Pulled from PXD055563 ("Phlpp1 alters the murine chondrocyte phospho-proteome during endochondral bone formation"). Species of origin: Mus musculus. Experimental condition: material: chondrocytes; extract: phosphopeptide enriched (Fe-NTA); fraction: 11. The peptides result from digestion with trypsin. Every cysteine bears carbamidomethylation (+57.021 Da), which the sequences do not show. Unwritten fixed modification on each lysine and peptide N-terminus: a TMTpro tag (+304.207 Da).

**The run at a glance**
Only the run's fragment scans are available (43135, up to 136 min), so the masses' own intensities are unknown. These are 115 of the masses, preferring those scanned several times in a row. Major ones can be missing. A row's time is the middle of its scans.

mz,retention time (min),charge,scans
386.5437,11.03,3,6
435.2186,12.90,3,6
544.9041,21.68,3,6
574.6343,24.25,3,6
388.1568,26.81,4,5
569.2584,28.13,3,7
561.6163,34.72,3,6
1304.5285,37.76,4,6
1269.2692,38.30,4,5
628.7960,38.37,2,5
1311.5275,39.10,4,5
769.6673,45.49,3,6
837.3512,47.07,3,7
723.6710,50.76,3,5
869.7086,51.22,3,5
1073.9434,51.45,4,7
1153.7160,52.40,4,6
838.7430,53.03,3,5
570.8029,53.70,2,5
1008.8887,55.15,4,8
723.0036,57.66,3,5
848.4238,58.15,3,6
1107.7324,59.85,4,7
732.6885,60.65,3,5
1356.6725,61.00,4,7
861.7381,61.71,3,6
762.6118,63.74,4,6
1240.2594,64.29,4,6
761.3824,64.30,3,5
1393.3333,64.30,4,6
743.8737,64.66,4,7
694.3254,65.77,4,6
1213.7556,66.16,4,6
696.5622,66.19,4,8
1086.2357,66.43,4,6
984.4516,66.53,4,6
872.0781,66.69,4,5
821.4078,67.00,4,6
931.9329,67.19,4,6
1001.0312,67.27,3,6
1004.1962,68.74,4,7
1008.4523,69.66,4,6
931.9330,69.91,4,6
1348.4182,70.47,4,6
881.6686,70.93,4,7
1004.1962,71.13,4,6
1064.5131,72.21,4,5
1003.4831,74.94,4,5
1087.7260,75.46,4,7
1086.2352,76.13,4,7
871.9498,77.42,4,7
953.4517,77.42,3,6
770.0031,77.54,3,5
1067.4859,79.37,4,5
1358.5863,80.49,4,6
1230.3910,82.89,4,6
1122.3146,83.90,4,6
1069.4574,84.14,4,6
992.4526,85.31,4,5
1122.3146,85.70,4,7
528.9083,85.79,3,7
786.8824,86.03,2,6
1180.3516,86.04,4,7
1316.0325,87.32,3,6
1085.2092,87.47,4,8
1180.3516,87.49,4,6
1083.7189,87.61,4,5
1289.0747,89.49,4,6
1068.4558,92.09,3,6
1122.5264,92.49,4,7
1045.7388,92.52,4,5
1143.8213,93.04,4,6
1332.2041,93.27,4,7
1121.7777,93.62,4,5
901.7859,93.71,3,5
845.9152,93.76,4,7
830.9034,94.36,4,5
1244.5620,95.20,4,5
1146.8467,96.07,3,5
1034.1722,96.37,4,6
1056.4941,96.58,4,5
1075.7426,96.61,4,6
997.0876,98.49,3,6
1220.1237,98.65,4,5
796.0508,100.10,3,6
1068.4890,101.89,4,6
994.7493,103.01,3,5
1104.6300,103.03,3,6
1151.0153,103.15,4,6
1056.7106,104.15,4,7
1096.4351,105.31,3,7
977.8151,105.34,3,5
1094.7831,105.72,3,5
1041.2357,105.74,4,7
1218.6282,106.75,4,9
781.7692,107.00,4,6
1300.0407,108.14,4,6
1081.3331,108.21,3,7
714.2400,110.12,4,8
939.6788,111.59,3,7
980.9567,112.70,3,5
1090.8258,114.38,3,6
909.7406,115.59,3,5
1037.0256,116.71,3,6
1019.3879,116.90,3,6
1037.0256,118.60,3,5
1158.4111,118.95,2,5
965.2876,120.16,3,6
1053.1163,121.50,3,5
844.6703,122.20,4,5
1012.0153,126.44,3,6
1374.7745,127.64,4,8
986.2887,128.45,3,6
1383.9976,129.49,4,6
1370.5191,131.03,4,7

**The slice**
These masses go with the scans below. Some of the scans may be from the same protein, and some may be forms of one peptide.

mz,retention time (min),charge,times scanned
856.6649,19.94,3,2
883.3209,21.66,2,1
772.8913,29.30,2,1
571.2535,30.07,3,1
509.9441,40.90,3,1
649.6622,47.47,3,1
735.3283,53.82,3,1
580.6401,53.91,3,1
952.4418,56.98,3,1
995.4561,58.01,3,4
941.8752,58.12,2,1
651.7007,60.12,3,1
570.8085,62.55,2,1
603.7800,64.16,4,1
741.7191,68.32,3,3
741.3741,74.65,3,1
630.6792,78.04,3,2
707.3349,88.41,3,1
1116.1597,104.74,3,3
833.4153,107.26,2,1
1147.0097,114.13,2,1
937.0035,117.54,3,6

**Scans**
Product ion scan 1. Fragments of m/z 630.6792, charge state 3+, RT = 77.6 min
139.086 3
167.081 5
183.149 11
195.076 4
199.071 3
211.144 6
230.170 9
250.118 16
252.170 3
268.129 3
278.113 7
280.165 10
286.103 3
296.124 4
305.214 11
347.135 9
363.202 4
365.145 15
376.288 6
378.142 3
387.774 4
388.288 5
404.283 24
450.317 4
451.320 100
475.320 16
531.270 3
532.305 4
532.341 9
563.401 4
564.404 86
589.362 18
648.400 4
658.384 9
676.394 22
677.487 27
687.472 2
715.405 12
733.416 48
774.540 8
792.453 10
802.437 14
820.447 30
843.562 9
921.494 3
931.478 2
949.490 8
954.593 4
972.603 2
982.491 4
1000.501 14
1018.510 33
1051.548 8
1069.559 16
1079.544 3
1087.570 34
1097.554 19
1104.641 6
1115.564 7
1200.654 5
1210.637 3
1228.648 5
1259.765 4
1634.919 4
Annotated peaks:
451.32 → y1
564.40 → y2
733.42 → b6
1018.51 → b9-H3PO4
820.45 → b7
677.49 → y3
404.28 → b1
676.39 → b5
589.36 → b4
475.32 → b2
802.44 → b7-H2O
715.41 → b6-H2O
183.15 → int PL-CO
305.21 → cleaved tag
792.45 → a7
532.34 → b3
658.38 → b5-H2O
843.56 → y5-H3PO4
774.54 → y4
949.49 → b8
1115.56 → b10-H3PO4
211.14 → int PL
376.29 → a1
1228.65 → b11-H3PO4
387.77 → y4++
648.40 → a5
378.14 → int S(ph)PL
921.49 → a8
931.48 → b8-H2O
972.60 → y6-H3PO4
Top candidate: VAGGSGSES(ph)PLLK
Probability: 99%

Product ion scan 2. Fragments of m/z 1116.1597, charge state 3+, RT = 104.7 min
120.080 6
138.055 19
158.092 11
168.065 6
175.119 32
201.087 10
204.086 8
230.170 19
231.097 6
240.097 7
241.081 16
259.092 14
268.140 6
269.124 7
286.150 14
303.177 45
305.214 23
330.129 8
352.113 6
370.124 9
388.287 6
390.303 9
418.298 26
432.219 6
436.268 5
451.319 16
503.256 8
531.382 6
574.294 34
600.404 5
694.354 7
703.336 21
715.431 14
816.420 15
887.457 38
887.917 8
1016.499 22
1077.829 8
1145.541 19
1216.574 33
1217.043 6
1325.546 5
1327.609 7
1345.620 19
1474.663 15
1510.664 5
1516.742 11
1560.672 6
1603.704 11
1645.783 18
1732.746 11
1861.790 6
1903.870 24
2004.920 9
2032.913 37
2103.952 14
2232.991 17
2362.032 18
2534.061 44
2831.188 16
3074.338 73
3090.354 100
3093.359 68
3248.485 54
Annotated peaks:
303.18 → y2
2534.06 → y21
887.46 → y8
2032.91 → b14-H3PO4
574.29 → y5
1216.57 → y11
175.12 → y1
418.30 → b1
1903.87 → b13-H3PO4
305.21 → cleaved tag
1016.50 → y9
703.34 → y6
1145.54 → y10
1345.62 → y12
2362.03 → b17-H3PO4
1645.78 → b11-H3PO4
2232.99 → b16-H3PO4
2831.19 → y24-H3PO4
241.08 → int EE-H2O
1474.66 → y13
816.42 → y7
715.43 → b4-H3PO4
286.15 → y2-NH3
259.09 → int EE
2103.95 → b15-H3PO4
1603.70 → y14
1516.74 → b10-H3PO4
158.09 → y1-NH3
1732.75 → y15
201.09 → int EA
390.30 → a1
503.26 → y4
887.92 → b12-H3PO4++
330.13 → int EEA
694.35 → b9-H3PO4++
1327.61 → y12-H2O
1861.79 → y16
531.38 → b2
1217.04 → b18-H3PO4++
432.22 → y3
231.10 → int EE-CO
600.40 → b3-H3PO4
436.27 → b5-H3PO4++
Top candidate: ILS(ph)DREEEEEEEEEAEEALEAAEQR
Probability: 99%

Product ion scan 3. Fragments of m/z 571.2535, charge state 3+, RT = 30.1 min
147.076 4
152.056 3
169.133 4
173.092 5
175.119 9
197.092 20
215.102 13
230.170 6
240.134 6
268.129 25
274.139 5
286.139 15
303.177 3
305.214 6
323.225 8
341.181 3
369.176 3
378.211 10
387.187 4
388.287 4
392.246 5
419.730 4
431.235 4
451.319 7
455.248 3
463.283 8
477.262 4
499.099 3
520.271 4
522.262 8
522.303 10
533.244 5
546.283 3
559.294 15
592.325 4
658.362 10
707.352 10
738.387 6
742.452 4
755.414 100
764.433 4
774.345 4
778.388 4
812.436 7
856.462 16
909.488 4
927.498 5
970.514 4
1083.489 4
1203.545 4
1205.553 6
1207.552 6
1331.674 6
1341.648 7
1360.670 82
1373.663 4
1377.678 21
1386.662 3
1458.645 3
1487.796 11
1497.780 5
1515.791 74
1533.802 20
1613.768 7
Annotated peaks:
755.41 → y6
559.29 → y4
658.36 → y5
378.21 → y6++
175.12 → y1
738.39 → y6-NH3
305.21 → cleaved tag
419.73 → y7-H3PO4++
909.49 → y8-H3PO4
431.24 → y3
303.18 → y2
455.25 → y8-H3PO4++
Top candidate: M(ox)AT(ph)AT(ph)PVQQQR selected as M+1
Probability: 90%

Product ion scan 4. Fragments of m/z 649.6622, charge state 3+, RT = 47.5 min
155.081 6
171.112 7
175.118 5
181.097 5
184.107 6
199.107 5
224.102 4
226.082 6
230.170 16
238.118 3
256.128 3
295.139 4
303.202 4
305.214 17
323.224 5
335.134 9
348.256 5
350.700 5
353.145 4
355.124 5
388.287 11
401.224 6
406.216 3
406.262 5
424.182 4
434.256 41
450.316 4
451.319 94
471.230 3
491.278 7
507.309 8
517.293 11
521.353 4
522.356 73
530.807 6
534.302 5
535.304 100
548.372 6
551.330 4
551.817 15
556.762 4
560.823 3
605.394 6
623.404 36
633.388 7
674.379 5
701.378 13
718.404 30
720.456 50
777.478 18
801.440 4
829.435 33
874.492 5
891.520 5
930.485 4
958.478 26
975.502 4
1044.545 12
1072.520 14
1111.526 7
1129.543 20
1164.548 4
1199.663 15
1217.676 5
Annotated peaks:
535.30 → b2
451.32 → y1
522.36 → y2
720.46 → y4
434.26 → b1
623.40 → y3
829.44 → b5-H3PO4
958.48 → b6-H3PO4
1129.54 → b8-H3PO4
777.48 → y5
305.21 → cleaved tag
1072.52 → b7-H3PO4
701.38 → b4-H3PO4
517.29 → b2-H2O
507.31 → a2
171.11 → int TP-CO
155.08 → int GP
605.39 → y3-H2O
891.52 → y6
874.49 → y6-NH3
199.11 → int TP
406.26 → a1
181.10 → int TP-H2O
303.20 → y3-H2O++
238.12 → int GPT-H2O
256.13 → int GPT
Top candidate: ETPS(ph)QENGPTAK
Probability: 98%

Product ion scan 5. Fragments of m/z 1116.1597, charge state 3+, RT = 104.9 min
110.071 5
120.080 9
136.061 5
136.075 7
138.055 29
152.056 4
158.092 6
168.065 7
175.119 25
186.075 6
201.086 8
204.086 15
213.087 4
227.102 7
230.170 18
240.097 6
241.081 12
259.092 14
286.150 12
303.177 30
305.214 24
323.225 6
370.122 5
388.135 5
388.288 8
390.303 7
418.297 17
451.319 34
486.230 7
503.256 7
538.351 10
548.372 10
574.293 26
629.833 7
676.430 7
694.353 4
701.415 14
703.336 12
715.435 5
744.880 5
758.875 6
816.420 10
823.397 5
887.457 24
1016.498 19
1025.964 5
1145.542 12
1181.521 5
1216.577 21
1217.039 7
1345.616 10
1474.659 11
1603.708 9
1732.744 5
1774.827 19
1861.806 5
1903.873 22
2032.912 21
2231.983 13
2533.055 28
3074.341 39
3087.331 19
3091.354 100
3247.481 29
The same precursor as scan 2 and at about the same time. Shared peaks include scan 2's y9, y10, y11, y12, y13, y14, y15 and y16.
Annotated peaks:
303.18 → y2
574.29 → y5
175.12 → y1
887.46 → y8
305.21 → cleaved tag
1903.87 → b13-H3PO4
1216.58 → y11
2032.91 → b14-H3PO4
1016.50 → y9
1774.83 → b12-H3PO4
418.30 → b1
259.09 → int EE
703.34 → y6
286.15 → y2-NH3
241.08 → int EE-H2O
1145.54 → y10
1474.66 → y13
1345.62 → y12
816.42 → y7
1603.71 → y14
201.09 → int EA
503.26 → y4
1217.04 → b18-H3PO4++
486.23 → y4-NH3
629.83 → b8-H3PO4++
390.30 → a1
758.88 → b10-H3PO4++
158.09 → y1-NH3
1861.81 → y16
388.14 → int EEE
715.44 → b4-H3PO4
1732.74 → y15
823.40 → b11-H3PO4++
1181.52 → b17-H3PO4++
370.12 → int EEE-H2O
694.35 → b9-H3PO4++
Top candidate: ILS(ph)DREEEEEEEEEAEEALEAAEQR
Probability: 99%

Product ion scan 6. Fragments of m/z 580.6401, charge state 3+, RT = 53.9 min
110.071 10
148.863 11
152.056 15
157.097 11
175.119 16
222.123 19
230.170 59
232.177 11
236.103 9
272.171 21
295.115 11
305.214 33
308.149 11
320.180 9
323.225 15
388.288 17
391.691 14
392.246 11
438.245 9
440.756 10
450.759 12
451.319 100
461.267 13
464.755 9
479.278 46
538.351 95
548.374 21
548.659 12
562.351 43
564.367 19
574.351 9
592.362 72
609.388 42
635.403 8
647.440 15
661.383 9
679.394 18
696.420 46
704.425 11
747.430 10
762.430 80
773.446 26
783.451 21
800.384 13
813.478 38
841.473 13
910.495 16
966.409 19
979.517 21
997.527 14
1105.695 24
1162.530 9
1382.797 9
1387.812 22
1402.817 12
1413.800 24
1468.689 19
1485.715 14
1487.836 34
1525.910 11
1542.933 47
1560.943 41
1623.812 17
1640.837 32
Annotated peaks:
451.32 → y1
538.35 → y2
762.43 → b5-H3PO4
592.36 → b3
696.42 → y4
479.28 → b2
609.39 → y3
305.21 → cleaved tag
783.45 → y5
564.37 → a3
679.39 → b4
461.27 → b2-H2O
392.25 → b1
440.76 → y6++
661.38 → b4-H2O
574.35 → b3-H2O
Top candidate: SSLST(ph)PSSASK
Probability: 98%

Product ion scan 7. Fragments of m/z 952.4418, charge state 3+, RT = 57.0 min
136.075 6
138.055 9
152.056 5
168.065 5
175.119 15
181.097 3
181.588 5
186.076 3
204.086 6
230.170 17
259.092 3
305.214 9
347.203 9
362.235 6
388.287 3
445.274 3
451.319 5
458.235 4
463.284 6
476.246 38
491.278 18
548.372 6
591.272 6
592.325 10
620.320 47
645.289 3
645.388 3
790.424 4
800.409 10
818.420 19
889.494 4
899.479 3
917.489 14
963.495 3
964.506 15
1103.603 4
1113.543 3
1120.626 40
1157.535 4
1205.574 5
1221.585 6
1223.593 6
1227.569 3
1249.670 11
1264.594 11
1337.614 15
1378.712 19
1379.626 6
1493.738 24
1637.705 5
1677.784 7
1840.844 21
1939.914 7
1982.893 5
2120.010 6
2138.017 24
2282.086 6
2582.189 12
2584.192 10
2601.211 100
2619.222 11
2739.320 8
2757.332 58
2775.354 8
Annotated peaks:
620.32 → b3
1120.63 → y7
476.25 → y4
1493.74 → y10
2138.02 → y16-H3PO4
1840.84 → y13-H3PO4
818.42 → b5
1378.71 → y9
491.28 → b2
175.12 → y1
917.49 → b6
1249.67 → y8
1264.59 → b9-H3PO4
800.41 → b5-H2O
592.33 → a3
305.21 → cleaved tag
347.20 → y3
1677.78 → y12-H3PO4
1939.91 → y14-H3PO4
2282.09 → b15-H3PO4
136.08 → Y immonium
463.28 → a2
591.27 → y5
1379.63 → b10-H3PO4
362.24 → b1
1637.71 → b12-H3PO4
458.24 → y4-H2O
889.49 → a6
1103.60 → y7-NH3
790.42 → a5
645.39 → int PKD
899.48 → b6-H2O
259.09 → int EE
Top candidate: GEEPTVYS(ph)DDEEPKDETAR
Probability: 99%

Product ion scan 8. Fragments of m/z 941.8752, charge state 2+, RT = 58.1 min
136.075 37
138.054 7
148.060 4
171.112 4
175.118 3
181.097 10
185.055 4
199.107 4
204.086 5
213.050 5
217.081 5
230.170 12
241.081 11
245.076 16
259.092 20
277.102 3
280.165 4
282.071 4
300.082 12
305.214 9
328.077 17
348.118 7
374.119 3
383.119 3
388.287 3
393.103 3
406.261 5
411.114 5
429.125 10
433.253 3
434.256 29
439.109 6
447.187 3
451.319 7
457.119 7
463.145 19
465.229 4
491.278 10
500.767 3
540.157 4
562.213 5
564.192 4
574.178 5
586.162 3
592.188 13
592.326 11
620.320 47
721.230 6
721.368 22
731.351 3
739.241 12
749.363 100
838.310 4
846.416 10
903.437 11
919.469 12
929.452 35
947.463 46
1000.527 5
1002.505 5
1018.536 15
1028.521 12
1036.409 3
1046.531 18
Annotated peaks:
749.36 → b4
620.32 → b3
947.46 → b6
136.08 → Y immonium
929.45 → b6-H2O
434.26 → b1
721.37 → a4
259.09 → y2-H2O
1046.53 → b7
245.08 → int DE
1018.54 → a7
739.24 → y6-H3PO4
919.47 → a6
1028.52 → b7-H2O
592.33 → a3
181.10 → int PT-H2O
846.42 → b5
491.28 → b2
305.21 → cleaved tag
406.26 → a1
217.08 → int DE-CO
199.11 → int PT
171.11 → int PT-CO
148.06 → y1
838.31 → y7-H3PO4
374.12 → y3-H2O
1036.41 → y9-H3PO4
731.35 → b4-H2O
277.10 → y2
Top candidate: EGEEPTVYS(ph)DDEE
Probability: 99%

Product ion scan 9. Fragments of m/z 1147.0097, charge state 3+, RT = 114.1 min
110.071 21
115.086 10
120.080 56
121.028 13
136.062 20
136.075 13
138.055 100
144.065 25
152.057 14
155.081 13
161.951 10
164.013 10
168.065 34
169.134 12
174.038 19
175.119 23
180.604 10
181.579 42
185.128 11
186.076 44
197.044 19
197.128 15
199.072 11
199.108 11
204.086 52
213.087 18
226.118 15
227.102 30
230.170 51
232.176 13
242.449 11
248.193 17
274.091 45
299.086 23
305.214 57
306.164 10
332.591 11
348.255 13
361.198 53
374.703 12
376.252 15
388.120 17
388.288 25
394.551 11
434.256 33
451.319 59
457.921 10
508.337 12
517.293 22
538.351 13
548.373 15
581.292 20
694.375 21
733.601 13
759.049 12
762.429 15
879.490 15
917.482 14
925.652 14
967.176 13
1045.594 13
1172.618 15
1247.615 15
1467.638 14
Annotated peaks: none made
Top candidate: not identified

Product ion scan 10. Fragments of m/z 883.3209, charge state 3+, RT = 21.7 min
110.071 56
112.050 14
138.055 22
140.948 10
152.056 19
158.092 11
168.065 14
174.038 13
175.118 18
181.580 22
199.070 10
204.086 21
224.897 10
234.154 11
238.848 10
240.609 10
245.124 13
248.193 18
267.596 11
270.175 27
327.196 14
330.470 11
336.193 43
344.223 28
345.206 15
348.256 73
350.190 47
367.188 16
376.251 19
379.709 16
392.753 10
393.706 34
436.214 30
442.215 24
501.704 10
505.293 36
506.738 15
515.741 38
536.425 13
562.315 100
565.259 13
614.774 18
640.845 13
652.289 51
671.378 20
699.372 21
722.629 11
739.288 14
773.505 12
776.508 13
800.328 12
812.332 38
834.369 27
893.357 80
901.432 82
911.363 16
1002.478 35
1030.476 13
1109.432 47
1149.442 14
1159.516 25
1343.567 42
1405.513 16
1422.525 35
Annotated peaks:
562.32 → b3
901.43 → b6
893.36 → y9-H3PO4
348.26 → a1
110.07 → H immonium
652.29 → y6
1109.43 → y11-H3PO4
350.19 → b4++
1343.57 → b10-H3PO4
515.74 → b7++
505.29 → b2
1002.48 → a7
393.71 → b5++
436.21 → y4
1159.52 → b8
442.22 → b6-H2O++
699.37 → b4
671.38 → a4
376.25 → b1
614.77 → b9-H3PO4++
175.12 → y1
506.74 → b7-H2O++
245.12 → y2-NH3
1030.48 → b7
565.26 → y5
158.09 → y1-NH3
Top candidate: AEGHSDEES(ph)DSEGS(ph)DSESSSR
Probability: 80%
Also possible: AEGHSDEES(ph)DS(ph)EGSDSESSSR, 15%

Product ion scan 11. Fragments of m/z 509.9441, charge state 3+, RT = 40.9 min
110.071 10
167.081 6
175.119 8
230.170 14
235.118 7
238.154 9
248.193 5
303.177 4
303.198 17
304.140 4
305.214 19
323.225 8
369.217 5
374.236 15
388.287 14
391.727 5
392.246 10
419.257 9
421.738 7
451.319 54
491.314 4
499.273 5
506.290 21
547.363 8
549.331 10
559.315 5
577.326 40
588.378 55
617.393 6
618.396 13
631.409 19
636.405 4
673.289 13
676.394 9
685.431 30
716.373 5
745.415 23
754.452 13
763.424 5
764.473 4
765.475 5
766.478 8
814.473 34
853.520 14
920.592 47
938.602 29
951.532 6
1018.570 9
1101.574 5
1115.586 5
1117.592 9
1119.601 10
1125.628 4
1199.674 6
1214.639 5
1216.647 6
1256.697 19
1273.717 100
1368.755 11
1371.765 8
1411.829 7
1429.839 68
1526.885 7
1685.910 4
Annotated peaks:
588.38 → y2
451.32 → y1
577.33 → b3
685.43 → y3
745.42 → b5-H3PO4
506.29 → b2
305.21 → cleaved tag
853.52 → y5-H3PO4
754.45 → y4-H3PO4
549.33 → a3
110.07 → H immonium
419.26 → b1
676.39 → b4
559.32 → b3-H2O
Top candidate: NSAVS(ph)PHK
Probability: 99%

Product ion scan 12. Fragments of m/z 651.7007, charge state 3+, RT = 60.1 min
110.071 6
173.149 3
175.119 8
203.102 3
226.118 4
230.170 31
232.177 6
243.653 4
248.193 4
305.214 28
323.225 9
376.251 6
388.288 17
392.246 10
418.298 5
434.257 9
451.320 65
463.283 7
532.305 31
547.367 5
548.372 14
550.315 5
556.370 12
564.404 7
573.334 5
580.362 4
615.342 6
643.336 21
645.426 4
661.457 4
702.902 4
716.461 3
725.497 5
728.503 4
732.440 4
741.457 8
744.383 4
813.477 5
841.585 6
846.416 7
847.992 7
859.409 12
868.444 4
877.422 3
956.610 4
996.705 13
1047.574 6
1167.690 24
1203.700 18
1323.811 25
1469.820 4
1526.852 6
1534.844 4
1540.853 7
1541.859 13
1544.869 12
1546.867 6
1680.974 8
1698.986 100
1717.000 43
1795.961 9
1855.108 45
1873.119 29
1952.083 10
Annotated peaks:
451.32 → y1
532.31 → b3-H3PO4
305.21 → cleaved tag
1323.81 → y6
996.71 → y3
859.41 → b6-H3PO4
556.37 → y4++
392.25 → b1
463.28 → b2
547.37 → y4-H2O++
744.38 → b5-H3PO4
702.90 → b8-H3PO4++
732.44 → y8-H3PO4++
Top candidate: SAS(ph)PDDIKK
Probability: 98%

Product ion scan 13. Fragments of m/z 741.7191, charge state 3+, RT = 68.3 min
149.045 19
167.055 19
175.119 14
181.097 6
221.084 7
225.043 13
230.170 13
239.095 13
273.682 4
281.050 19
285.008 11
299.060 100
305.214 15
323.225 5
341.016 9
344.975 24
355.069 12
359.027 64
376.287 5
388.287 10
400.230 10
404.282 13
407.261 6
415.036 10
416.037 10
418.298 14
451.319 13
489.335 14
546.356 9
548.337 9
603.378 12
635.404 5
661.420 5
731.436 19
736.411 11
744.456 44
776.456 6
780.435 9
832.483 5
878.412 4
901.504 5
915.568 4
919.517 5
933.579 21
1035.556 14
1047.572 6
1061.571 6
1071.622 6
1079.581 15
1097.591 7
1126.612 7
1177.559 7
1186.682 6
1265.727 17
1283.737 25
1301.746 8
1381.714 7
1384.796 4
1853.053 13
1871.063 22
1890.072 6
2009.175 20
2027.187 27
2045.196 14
Annotated peaks:
744.46 → b5-H3PO4
1283.74 → y9-H3PO4
933.58 → y5
305.21 → cleaved tag
175.12 → y1
404.28 → b1
548.34 → b3
1381.71 → y9
1186.68 → y8-H3PO4
661.42 → b4
376.29 → a1
915.57 → y5-H2O
Top candidate: VGSLT(ph)PPSS(ph)PKTQR
Probability: 85%
Also possible: VGSLT(ph)PPS(ph)SPKTQR, 10%

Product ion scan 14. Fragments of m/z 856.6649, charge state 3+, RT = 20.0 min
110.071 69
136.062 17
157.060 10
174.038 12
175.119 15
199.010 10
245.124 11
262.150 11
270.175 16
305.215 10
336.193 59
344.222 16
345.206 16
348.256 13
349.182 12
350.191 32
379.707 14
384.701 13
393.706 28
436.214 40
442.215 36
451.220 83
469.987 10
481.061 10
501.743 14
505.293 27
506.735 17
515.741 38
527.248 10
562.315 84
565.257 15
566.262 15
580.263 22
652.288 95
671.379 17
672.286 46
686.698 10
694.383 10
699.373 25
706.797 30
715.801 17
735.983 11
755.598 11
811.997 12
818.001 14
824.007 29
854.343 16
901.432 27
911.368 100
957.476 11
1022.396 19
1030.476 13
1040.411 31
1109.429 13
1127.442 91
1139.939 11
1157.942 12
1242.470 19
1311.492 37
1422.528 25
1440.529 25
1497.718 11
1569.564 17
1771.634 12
Annotated peaks:
911.37 → y9
652.29 → y6
1127.44 → y11
562.32 → b3
451.22 → b6++
110.07 → H immonium
672.29 → b10-H3PO4++
436.21 → y4
515.74 → b7++
1311.49 → y13-H3PO4
442.22 → b6-H2O++
350.19 → b4++
1040.41 → y10
824.01 → precursor-H3PO4+++
393.71 → b5++
505.29 → b2
901.43 → b6
699.37 → b4
1440.53 → y14-H3PO4
580.26 → b8++
1242.47 → y12
1022.40 → y10-H2O
671.38 → a4
506.74 → b7-H2O++
1569.56 → y15-H3PO4
715.80 → b11-H3PO4++
854.34 → y8
175.12 → y1
565.26 → y5
384.70 → b5-H2O++
1030.48 → b7
1109.43 → y11-H2O
348.26 → a1
349.18 → y3
1771.63 → y17-H3PO4
262.15 → y2
245.12 → y2-NH3
305.22 → cleaved tag
Top candidate: AEGHSDEES(ph)DSEGSDSESSSR
Probability: 99%

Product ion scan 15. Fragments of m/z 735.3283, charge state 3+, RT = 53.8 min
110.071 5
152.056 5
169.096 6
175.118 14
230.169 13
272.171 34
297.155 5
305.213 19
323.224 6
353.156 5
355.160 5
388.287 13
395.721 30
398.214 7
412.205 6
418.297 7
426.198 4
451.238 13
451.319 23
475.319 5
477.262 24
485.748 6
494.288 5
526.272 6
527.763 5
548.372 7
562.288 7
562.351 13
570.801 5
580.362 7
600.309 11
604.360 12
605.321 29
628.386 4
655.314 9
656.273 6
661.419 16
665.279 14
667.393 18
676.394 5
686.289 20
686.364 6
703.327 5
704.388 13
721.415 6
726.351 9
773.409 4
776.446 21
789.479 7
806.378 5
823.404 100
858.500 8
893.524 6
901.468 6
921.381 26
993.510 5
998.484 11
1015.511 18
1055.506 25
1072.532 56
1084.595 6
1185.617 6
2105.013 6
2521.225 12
Annotated peaks:
823.40 → y8-H3PO4
1072.53 → b8-H3PO4
272.17 → y2
605.32 → b3
921.38 → y8
477.26 → b2
305.21 → cleaved tag
1015.51 → b7-H3PO4
175.12 → y1
704.39 → b4
726.35 → y7-H3PO4
655.31 → y6-H3PO4
398.21 → y4-H3PO4
412.21 → y8-H3PO4++
169.10 → int PA
526.27 → y5-H3PO4
1185.62 → b9-H3PO4
901.47 → b6-H3PO4
993.51 → y10-H3PO4
676.39 → a4
426.20 → int PAEQ
773.41 → b5-H3PO4
Top candidate: GDQVS(ph)QNGLPAEQGS(ph)PR
Probability: 99%

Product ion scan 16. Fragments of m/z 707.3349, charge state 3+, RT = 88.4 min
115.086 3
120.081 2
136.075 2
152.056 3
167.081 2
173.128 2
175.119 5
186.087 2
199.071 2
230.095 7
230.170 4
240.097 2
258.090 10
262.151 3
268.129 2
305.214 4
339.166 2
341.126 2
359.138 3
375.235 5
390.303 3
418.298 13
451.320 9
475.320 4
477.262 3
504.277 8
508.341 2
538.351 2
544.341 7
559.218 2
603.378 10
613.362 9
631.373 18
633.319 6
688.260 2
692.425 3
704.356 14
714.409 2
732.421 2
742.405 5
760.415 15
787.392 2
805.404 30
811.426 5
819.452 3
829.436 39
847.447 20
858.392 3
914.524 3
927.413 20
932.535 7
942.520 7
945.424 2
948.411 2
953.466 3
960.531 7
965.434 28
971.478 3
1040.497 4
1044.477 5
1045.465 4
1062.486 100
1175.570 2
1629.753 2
Annotated peaks:
1062.49 → y9
805.40 → y7
965.43 → y8
847.45 → b6-H3PO4
927.41 → b6-H2O
631.37 → b4-H3PO4
760.42 → b5-H3PO4
704.36 → y6
418.30 → b1
258.09 → int PC
504.28 → y4
544.34 → b3-H3PO4
230.10 → int PC-CO
960.53 → b7-H3PO4
633.32 → y5
175.12 → y1
1044.48 → y9-H2O
375.24 → y3
305.21 → cleaved tag
1040.50 → b7-H2O
475.32 → b2
1045.47 → y9-NH3
858.39 → b5
390.30 → a1
262.15 → y2
359.14 → int PCT
341.13 → int PCT-H2O
688.26 → int PCTAEE
787.39 → y7-H2O
945.42 → b6
948.41 → y8-NH3
559.22 → int PCTAE
1175.57 → y10
Top candidate: LGS(ph)SESLPCTAEELSR
Probability: 80%
Also possible: LGSS(ph)ESLPCTAEELSR, 20%

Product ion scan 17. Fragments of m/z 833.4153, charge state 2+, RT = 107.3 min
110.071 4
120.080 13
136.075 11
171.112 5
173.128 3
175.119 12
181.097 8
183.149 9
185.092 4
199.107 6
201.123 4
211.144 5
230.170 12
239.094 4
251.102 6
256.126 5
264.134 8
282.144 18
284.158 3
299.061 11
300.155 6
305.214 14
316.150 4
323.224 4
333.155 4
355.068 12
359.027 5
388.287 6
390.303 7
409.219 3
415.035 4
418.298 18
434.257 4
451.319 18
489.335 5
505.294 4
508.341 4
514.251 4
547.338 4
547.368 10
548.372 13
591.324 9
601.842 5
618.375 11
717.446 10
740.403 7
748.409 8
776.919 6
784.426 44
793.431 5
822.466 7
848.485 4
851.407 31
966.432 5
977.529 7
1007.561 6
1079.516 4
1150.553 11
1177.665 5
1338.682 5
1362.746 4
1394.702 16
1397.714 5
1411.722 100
Annotated peaks:
784.43 → precursor-H3PO4++
851.41 → y7-H3PO4
418.30 → b1
305.21 → cleaved tag
175.12 → y1
136.08 → Y immonium
1150.55 → y10-H3PO4
717.45 → b4
591.32 → y5-H3PO4
977.53 → b6
390.30 → a1
300.16 → int ALD
489.34 → b2
966.43 → y8-H3PO4
848.49 → b5
1079.52 → y9-H3PO4
409.22 → y3
Top candidate: LALDMEIS(ph)AYR
Probability: 99%

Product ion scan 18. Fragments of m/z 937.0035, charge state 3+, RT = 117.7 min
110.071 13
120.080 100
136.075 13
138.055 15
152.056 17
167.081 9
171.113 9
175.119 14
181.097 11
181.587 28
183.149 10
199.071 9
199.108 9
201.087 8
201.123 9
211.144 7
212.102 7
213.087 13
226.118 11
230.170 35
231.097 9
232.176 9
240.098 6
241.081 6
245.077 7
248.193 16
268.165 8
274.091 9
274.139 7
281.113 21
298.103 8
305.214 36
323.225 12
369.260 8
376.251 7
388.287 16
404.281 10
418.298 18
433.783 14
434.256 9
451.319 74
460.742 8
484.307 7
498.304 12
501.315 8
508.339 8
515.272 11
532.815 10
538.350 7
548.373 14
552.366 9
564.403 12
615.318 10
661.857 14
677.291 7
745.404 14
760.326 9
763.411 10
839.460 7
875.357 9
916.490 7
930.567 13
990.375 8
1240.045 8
Annotated peaks: none made
Top candidate: no peptide assigned

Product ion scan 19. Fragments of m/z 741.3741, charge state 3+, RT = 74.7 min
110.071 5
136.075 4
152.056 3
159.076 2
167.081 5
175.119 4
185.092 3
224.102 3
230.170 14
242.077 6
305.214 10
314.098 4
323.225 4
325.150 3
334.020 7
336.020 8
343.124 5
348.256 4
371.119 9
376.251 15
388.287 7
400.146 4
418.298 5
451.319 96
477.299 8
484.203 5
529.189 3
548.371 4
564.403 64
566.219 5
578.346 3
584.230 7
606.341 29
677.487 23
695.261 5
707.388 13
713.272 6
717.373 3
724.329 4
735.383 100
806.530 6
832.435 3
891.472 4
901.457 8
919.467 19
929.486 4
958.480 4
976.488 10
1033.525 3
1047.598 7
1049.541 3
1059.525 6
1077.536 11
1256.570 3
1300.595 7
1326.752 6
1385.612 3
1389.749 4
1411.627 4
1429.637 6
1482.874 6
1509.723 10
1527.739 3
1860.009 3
Annotated peaks:
735.38 → b4
451.32 → y1
564.40 → y2
606.34 → b3
677.49 → y3
919.47 → b6
376.25 → b1
707.39 → a4
1077.54 → b8
976.49 → b7
305.21 → cleaved tag
477.30 → b2
901.46 → b6-H2O
1047.60 → y7-H3PO4
806.53 → y4
1059.53 → b8-H2O
167.08 → int PS-H2O
958.48 → b7-H2O
891.47 → a6
1389.75 → y11-H3PO4
348.26 → a1
1049.54 → a8
578.35 → a3
717.37 → b4-H2O
185.09 → int PS
832.44 → b5
159.08 → int GT
Top candidate: ATEEPSGTGS(ph)DELIK
Probability: 98%

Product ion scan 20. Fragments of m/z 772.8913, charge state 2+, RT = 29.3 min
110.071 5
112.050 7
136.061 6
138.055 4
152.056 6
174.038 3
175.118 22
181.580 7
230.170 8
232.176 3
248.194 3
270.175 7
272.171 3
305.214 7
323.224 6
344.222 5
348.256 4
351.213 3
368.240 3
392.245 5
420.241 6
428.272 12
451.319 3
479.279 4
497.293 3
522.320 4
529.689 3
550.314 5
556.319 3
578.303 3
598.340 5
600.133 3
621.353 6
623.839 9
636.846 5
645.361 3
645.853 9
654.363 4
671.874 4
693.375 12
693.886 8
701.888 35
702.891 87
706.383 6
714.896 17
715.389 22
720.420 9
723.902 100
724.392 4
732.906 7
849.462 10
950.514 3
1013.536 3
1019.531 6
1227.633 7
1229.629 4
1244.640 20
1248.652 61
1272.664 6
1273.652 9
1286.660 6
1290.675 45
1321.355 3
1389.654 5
Annotated peaks:
723.90 → precursor-H3PO4++
175.12 → y1
428.27 → y3
849.46 → b6
720.42 → b5
305.21 → cleaved tag
621.35 → b4
1019.53 → b8-H3PO4
392.25 → b1
550.31 → b3
636.85 → b10-H3PO4++
598.34 → y5-H3PO4
479.28 → b2
522.32 → a3
497.29 → y4-H3PO4
950.51 → b7
Top candidate: SSAAVETS(ph)PRR
Probability: 99%

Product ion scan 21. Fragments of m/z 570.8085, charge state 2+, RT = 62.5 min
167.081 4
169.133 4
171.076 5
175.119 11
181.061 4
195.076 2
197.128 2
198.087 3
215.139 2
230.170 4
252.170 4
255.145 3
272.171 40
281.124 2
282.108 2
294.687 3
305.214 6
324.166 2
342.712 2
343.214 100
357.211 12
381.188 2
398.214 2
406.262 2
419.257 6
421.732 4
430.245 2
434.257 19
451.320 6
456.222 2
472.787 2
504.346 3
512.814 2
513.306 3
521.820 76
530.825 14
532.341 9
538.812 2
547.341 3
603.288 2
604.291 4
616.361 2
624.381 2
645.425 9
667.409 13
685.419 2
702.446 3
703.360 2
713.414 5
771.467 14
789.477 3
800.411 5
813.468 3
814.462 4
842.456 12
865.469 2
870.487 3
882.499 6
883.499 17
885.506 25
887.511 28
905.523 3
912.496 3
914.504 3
Annotated peaks:
521.82 → precursor-H3PO4++
272.17 → y2
771.47 → b5-H3PO4
175.12 → y1
532.34 → b2
645.43 → b3
419.26 → b1
305.21 → cleaved tag
255.15 → y2-NH3
702.45 → b4
504.35 → a2
398.21 → y4-H3PO4
685.42 → b4-NH3
624.38 → y6-H3PO4
Top candidate: NLIGS(ph)PR
Probability: 99%

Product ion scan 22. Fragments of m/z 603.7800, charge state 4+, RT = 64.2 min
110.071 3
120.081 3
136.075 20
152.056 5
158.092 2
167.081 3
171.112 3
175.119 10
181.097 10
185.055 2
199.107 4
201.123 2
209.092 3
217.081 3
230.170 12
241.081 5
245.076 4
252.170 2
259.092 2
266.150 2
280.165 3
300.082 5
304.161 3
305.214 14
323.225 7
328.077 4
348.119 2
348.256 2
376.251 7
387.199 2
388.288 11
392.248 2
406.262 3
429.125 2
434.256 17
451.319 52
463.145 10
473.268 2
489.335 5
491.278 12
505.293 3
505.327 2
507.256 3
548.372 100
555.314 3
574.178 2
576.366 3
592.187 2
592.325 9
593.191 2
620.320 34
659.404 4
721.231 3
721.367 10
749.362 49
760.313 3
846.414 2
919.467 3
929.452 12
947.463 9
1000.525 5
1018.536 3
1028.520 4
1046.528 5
Compared with scan 8, the neutral mass is about 529.36 Da heavier. Recurring here: scan 8's b1, b2, b3, b4, b5, b6 and b7.
Annotated peaks:
548.37 → y2
451.32 → y1
749.36 → b4
620.32 → b3
136.08 → Y immonium
434.26 → b1
305.21 → cleaved tag
929.45 → b6-H2O
491.28 → b2
181.10 → int PT-H2O
721.37 → a4
947.46 → b6
592.33 → a3
241.08 → int EE-H2O
1046.53 → b7
199.11 → int PT
245.08 → int DE
1028.52 → b7-H2O
659.40 → y3-H2O
919.47 → a6
406.26 → a1
217.08 → int DE-CO
171.11 → int PT-CO
1018.54 → a7
259.09 → int EE
846.41 → b5
201.12 → int TV
473.27 → b2-H2O
Top candidate: EGEEPTVYS(ph)DDEEPK
Probability: 70%
Also possible: EGEEPTVY(ph)SDDEEPK, 25%

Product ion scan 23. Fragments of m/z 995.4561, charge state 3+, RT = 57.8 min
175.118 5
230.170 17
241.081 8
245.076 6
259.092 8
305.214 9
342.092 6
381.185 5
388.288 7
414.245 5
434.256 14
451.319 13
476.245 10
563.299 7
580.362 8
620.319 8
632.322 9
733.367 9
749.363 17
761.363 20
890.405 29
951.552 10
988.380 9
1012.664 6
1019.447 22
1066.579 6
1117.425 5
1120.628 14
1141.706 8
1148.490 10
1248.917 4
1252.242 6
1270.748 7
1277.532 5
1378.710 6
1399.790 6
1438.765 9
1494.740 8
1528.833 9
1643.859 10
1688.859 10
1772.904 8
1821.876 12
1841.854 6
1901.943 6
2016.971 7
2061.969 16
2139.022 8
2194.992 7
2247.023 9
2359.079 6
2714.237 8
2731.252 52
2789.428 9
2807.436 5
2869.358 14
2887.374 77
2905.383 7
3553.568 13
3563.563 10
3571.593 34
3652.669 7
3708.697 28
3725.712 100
Against scan 7, this peptide measures about 129.04 Da heavier. The peaks in common include scan 7's y1, y4, y7 and y9. Moved by the same mass: scan 7's b2 to 620.32 (b3 here), b3 to 749.36 (b4 here).
Annotated peaks:
1019.45 → y14++
749.36 → b4
434.26 → b1
1120.63 → y7
476.25 → y4
305.21 → cleaved tag
620.32 → b3
1378.71 → y9
175.12 → y1
Top candidate: EGEEPTVY(ph)SDDEEPKDETAR
Probability: 70%
Also possible: EGEEPTVYS(ph)DDEEPKDETAR, 10%; EGEEPT(ph)VYSDDEEPKDETAR, 5%

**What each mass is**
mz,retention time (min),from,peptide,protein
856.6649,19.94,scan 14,AEGHSDEES(ph)DSEGSDSESSSR,Stk26
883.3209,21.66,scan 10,AEGHSDEES(ph)DSEGS(ph)DSESSSR (site uncertain),Stk26
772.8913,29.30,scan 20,SSAAVETS(ph)PRR,Plekhg3
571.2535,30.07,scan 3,M(ox)AT(ph)AT(ph)PVQQQR selected as M+1,Lmnb1
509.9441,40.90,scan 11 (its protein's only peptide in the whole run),NSAVS(ph)PHK,Zfp644 (rests on one peptide)
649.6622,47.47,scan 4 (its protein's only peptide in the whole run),ETPS(ph)QENGPTAK,Ppm1g (rests on one peptide)
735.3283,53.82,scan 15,GDQVS(ph)QNGLPAEQGS(ph)PR,Sptbn1
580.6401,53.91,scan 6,SSLST(ph)PSSASK,Cd2ap
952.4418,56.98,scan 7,GEEPTVYS(ph)DDEEPKDETAR,Pgrmc1
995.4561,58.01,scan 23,EGEEPTVY(ph)SDDEEPKDETAR (site uncertain),Pgrmc1
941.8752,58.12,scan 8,EGEEPTVYS(ph)DDEE,Pgrmc1
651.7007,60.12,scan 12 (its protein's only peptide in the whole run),SAS(ph)PDDIKK,Dnajb2 (rests on one peptide)
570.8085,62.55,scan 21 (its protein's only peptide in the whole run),NLIGS(ph)PR,Rev1 (rests on one peptide)
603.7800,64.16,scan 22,EGEEPTVYS(ph)DDEEPK (site uncertain),Pgrmc1
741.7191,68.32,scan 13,VGSLT(ph)PPSS(ph)PKTQR (site uncertain),Aak1
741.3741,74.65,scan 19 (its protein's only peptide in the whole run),ATEEPSGTGS(ph)DELIK,Cavin1 (rests on one peptide)
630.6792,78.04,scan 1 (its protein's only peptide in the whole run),VAGGSGSES(ph)PLLK,Ptdss2 (rests on one peptide)
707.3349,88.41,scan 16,LGS(ph)SESLPCTAEELSR (site uncertain),Prkd2
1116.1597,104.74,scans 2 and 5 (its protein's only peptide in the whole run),ILS(ph)DREEEEEEEEEAEEALEAAEQR,Plcd3 (rests on one peptide)
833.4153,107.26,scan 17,LALDMEIS(ph)AYR,Lmnb1 (or a close relative)
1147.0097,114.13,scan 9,unassigned,-
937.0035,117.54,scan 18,unassigned,-

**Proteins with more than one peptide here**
- Scans 3 and 17: 2 peptides of Lamin-B1 (Lmnb1, P14733). These scans cover residues 1-11 and 369-379 of its 588 residues. 1 of the peptides could also come from a close relative.
- Scans 7, 8, 22 and 23: 4 peptides of Membrane-associated progesterone receptor component 1 (Pgrmc1, O55022). These scans cover residues 173-192 of its 195 residues.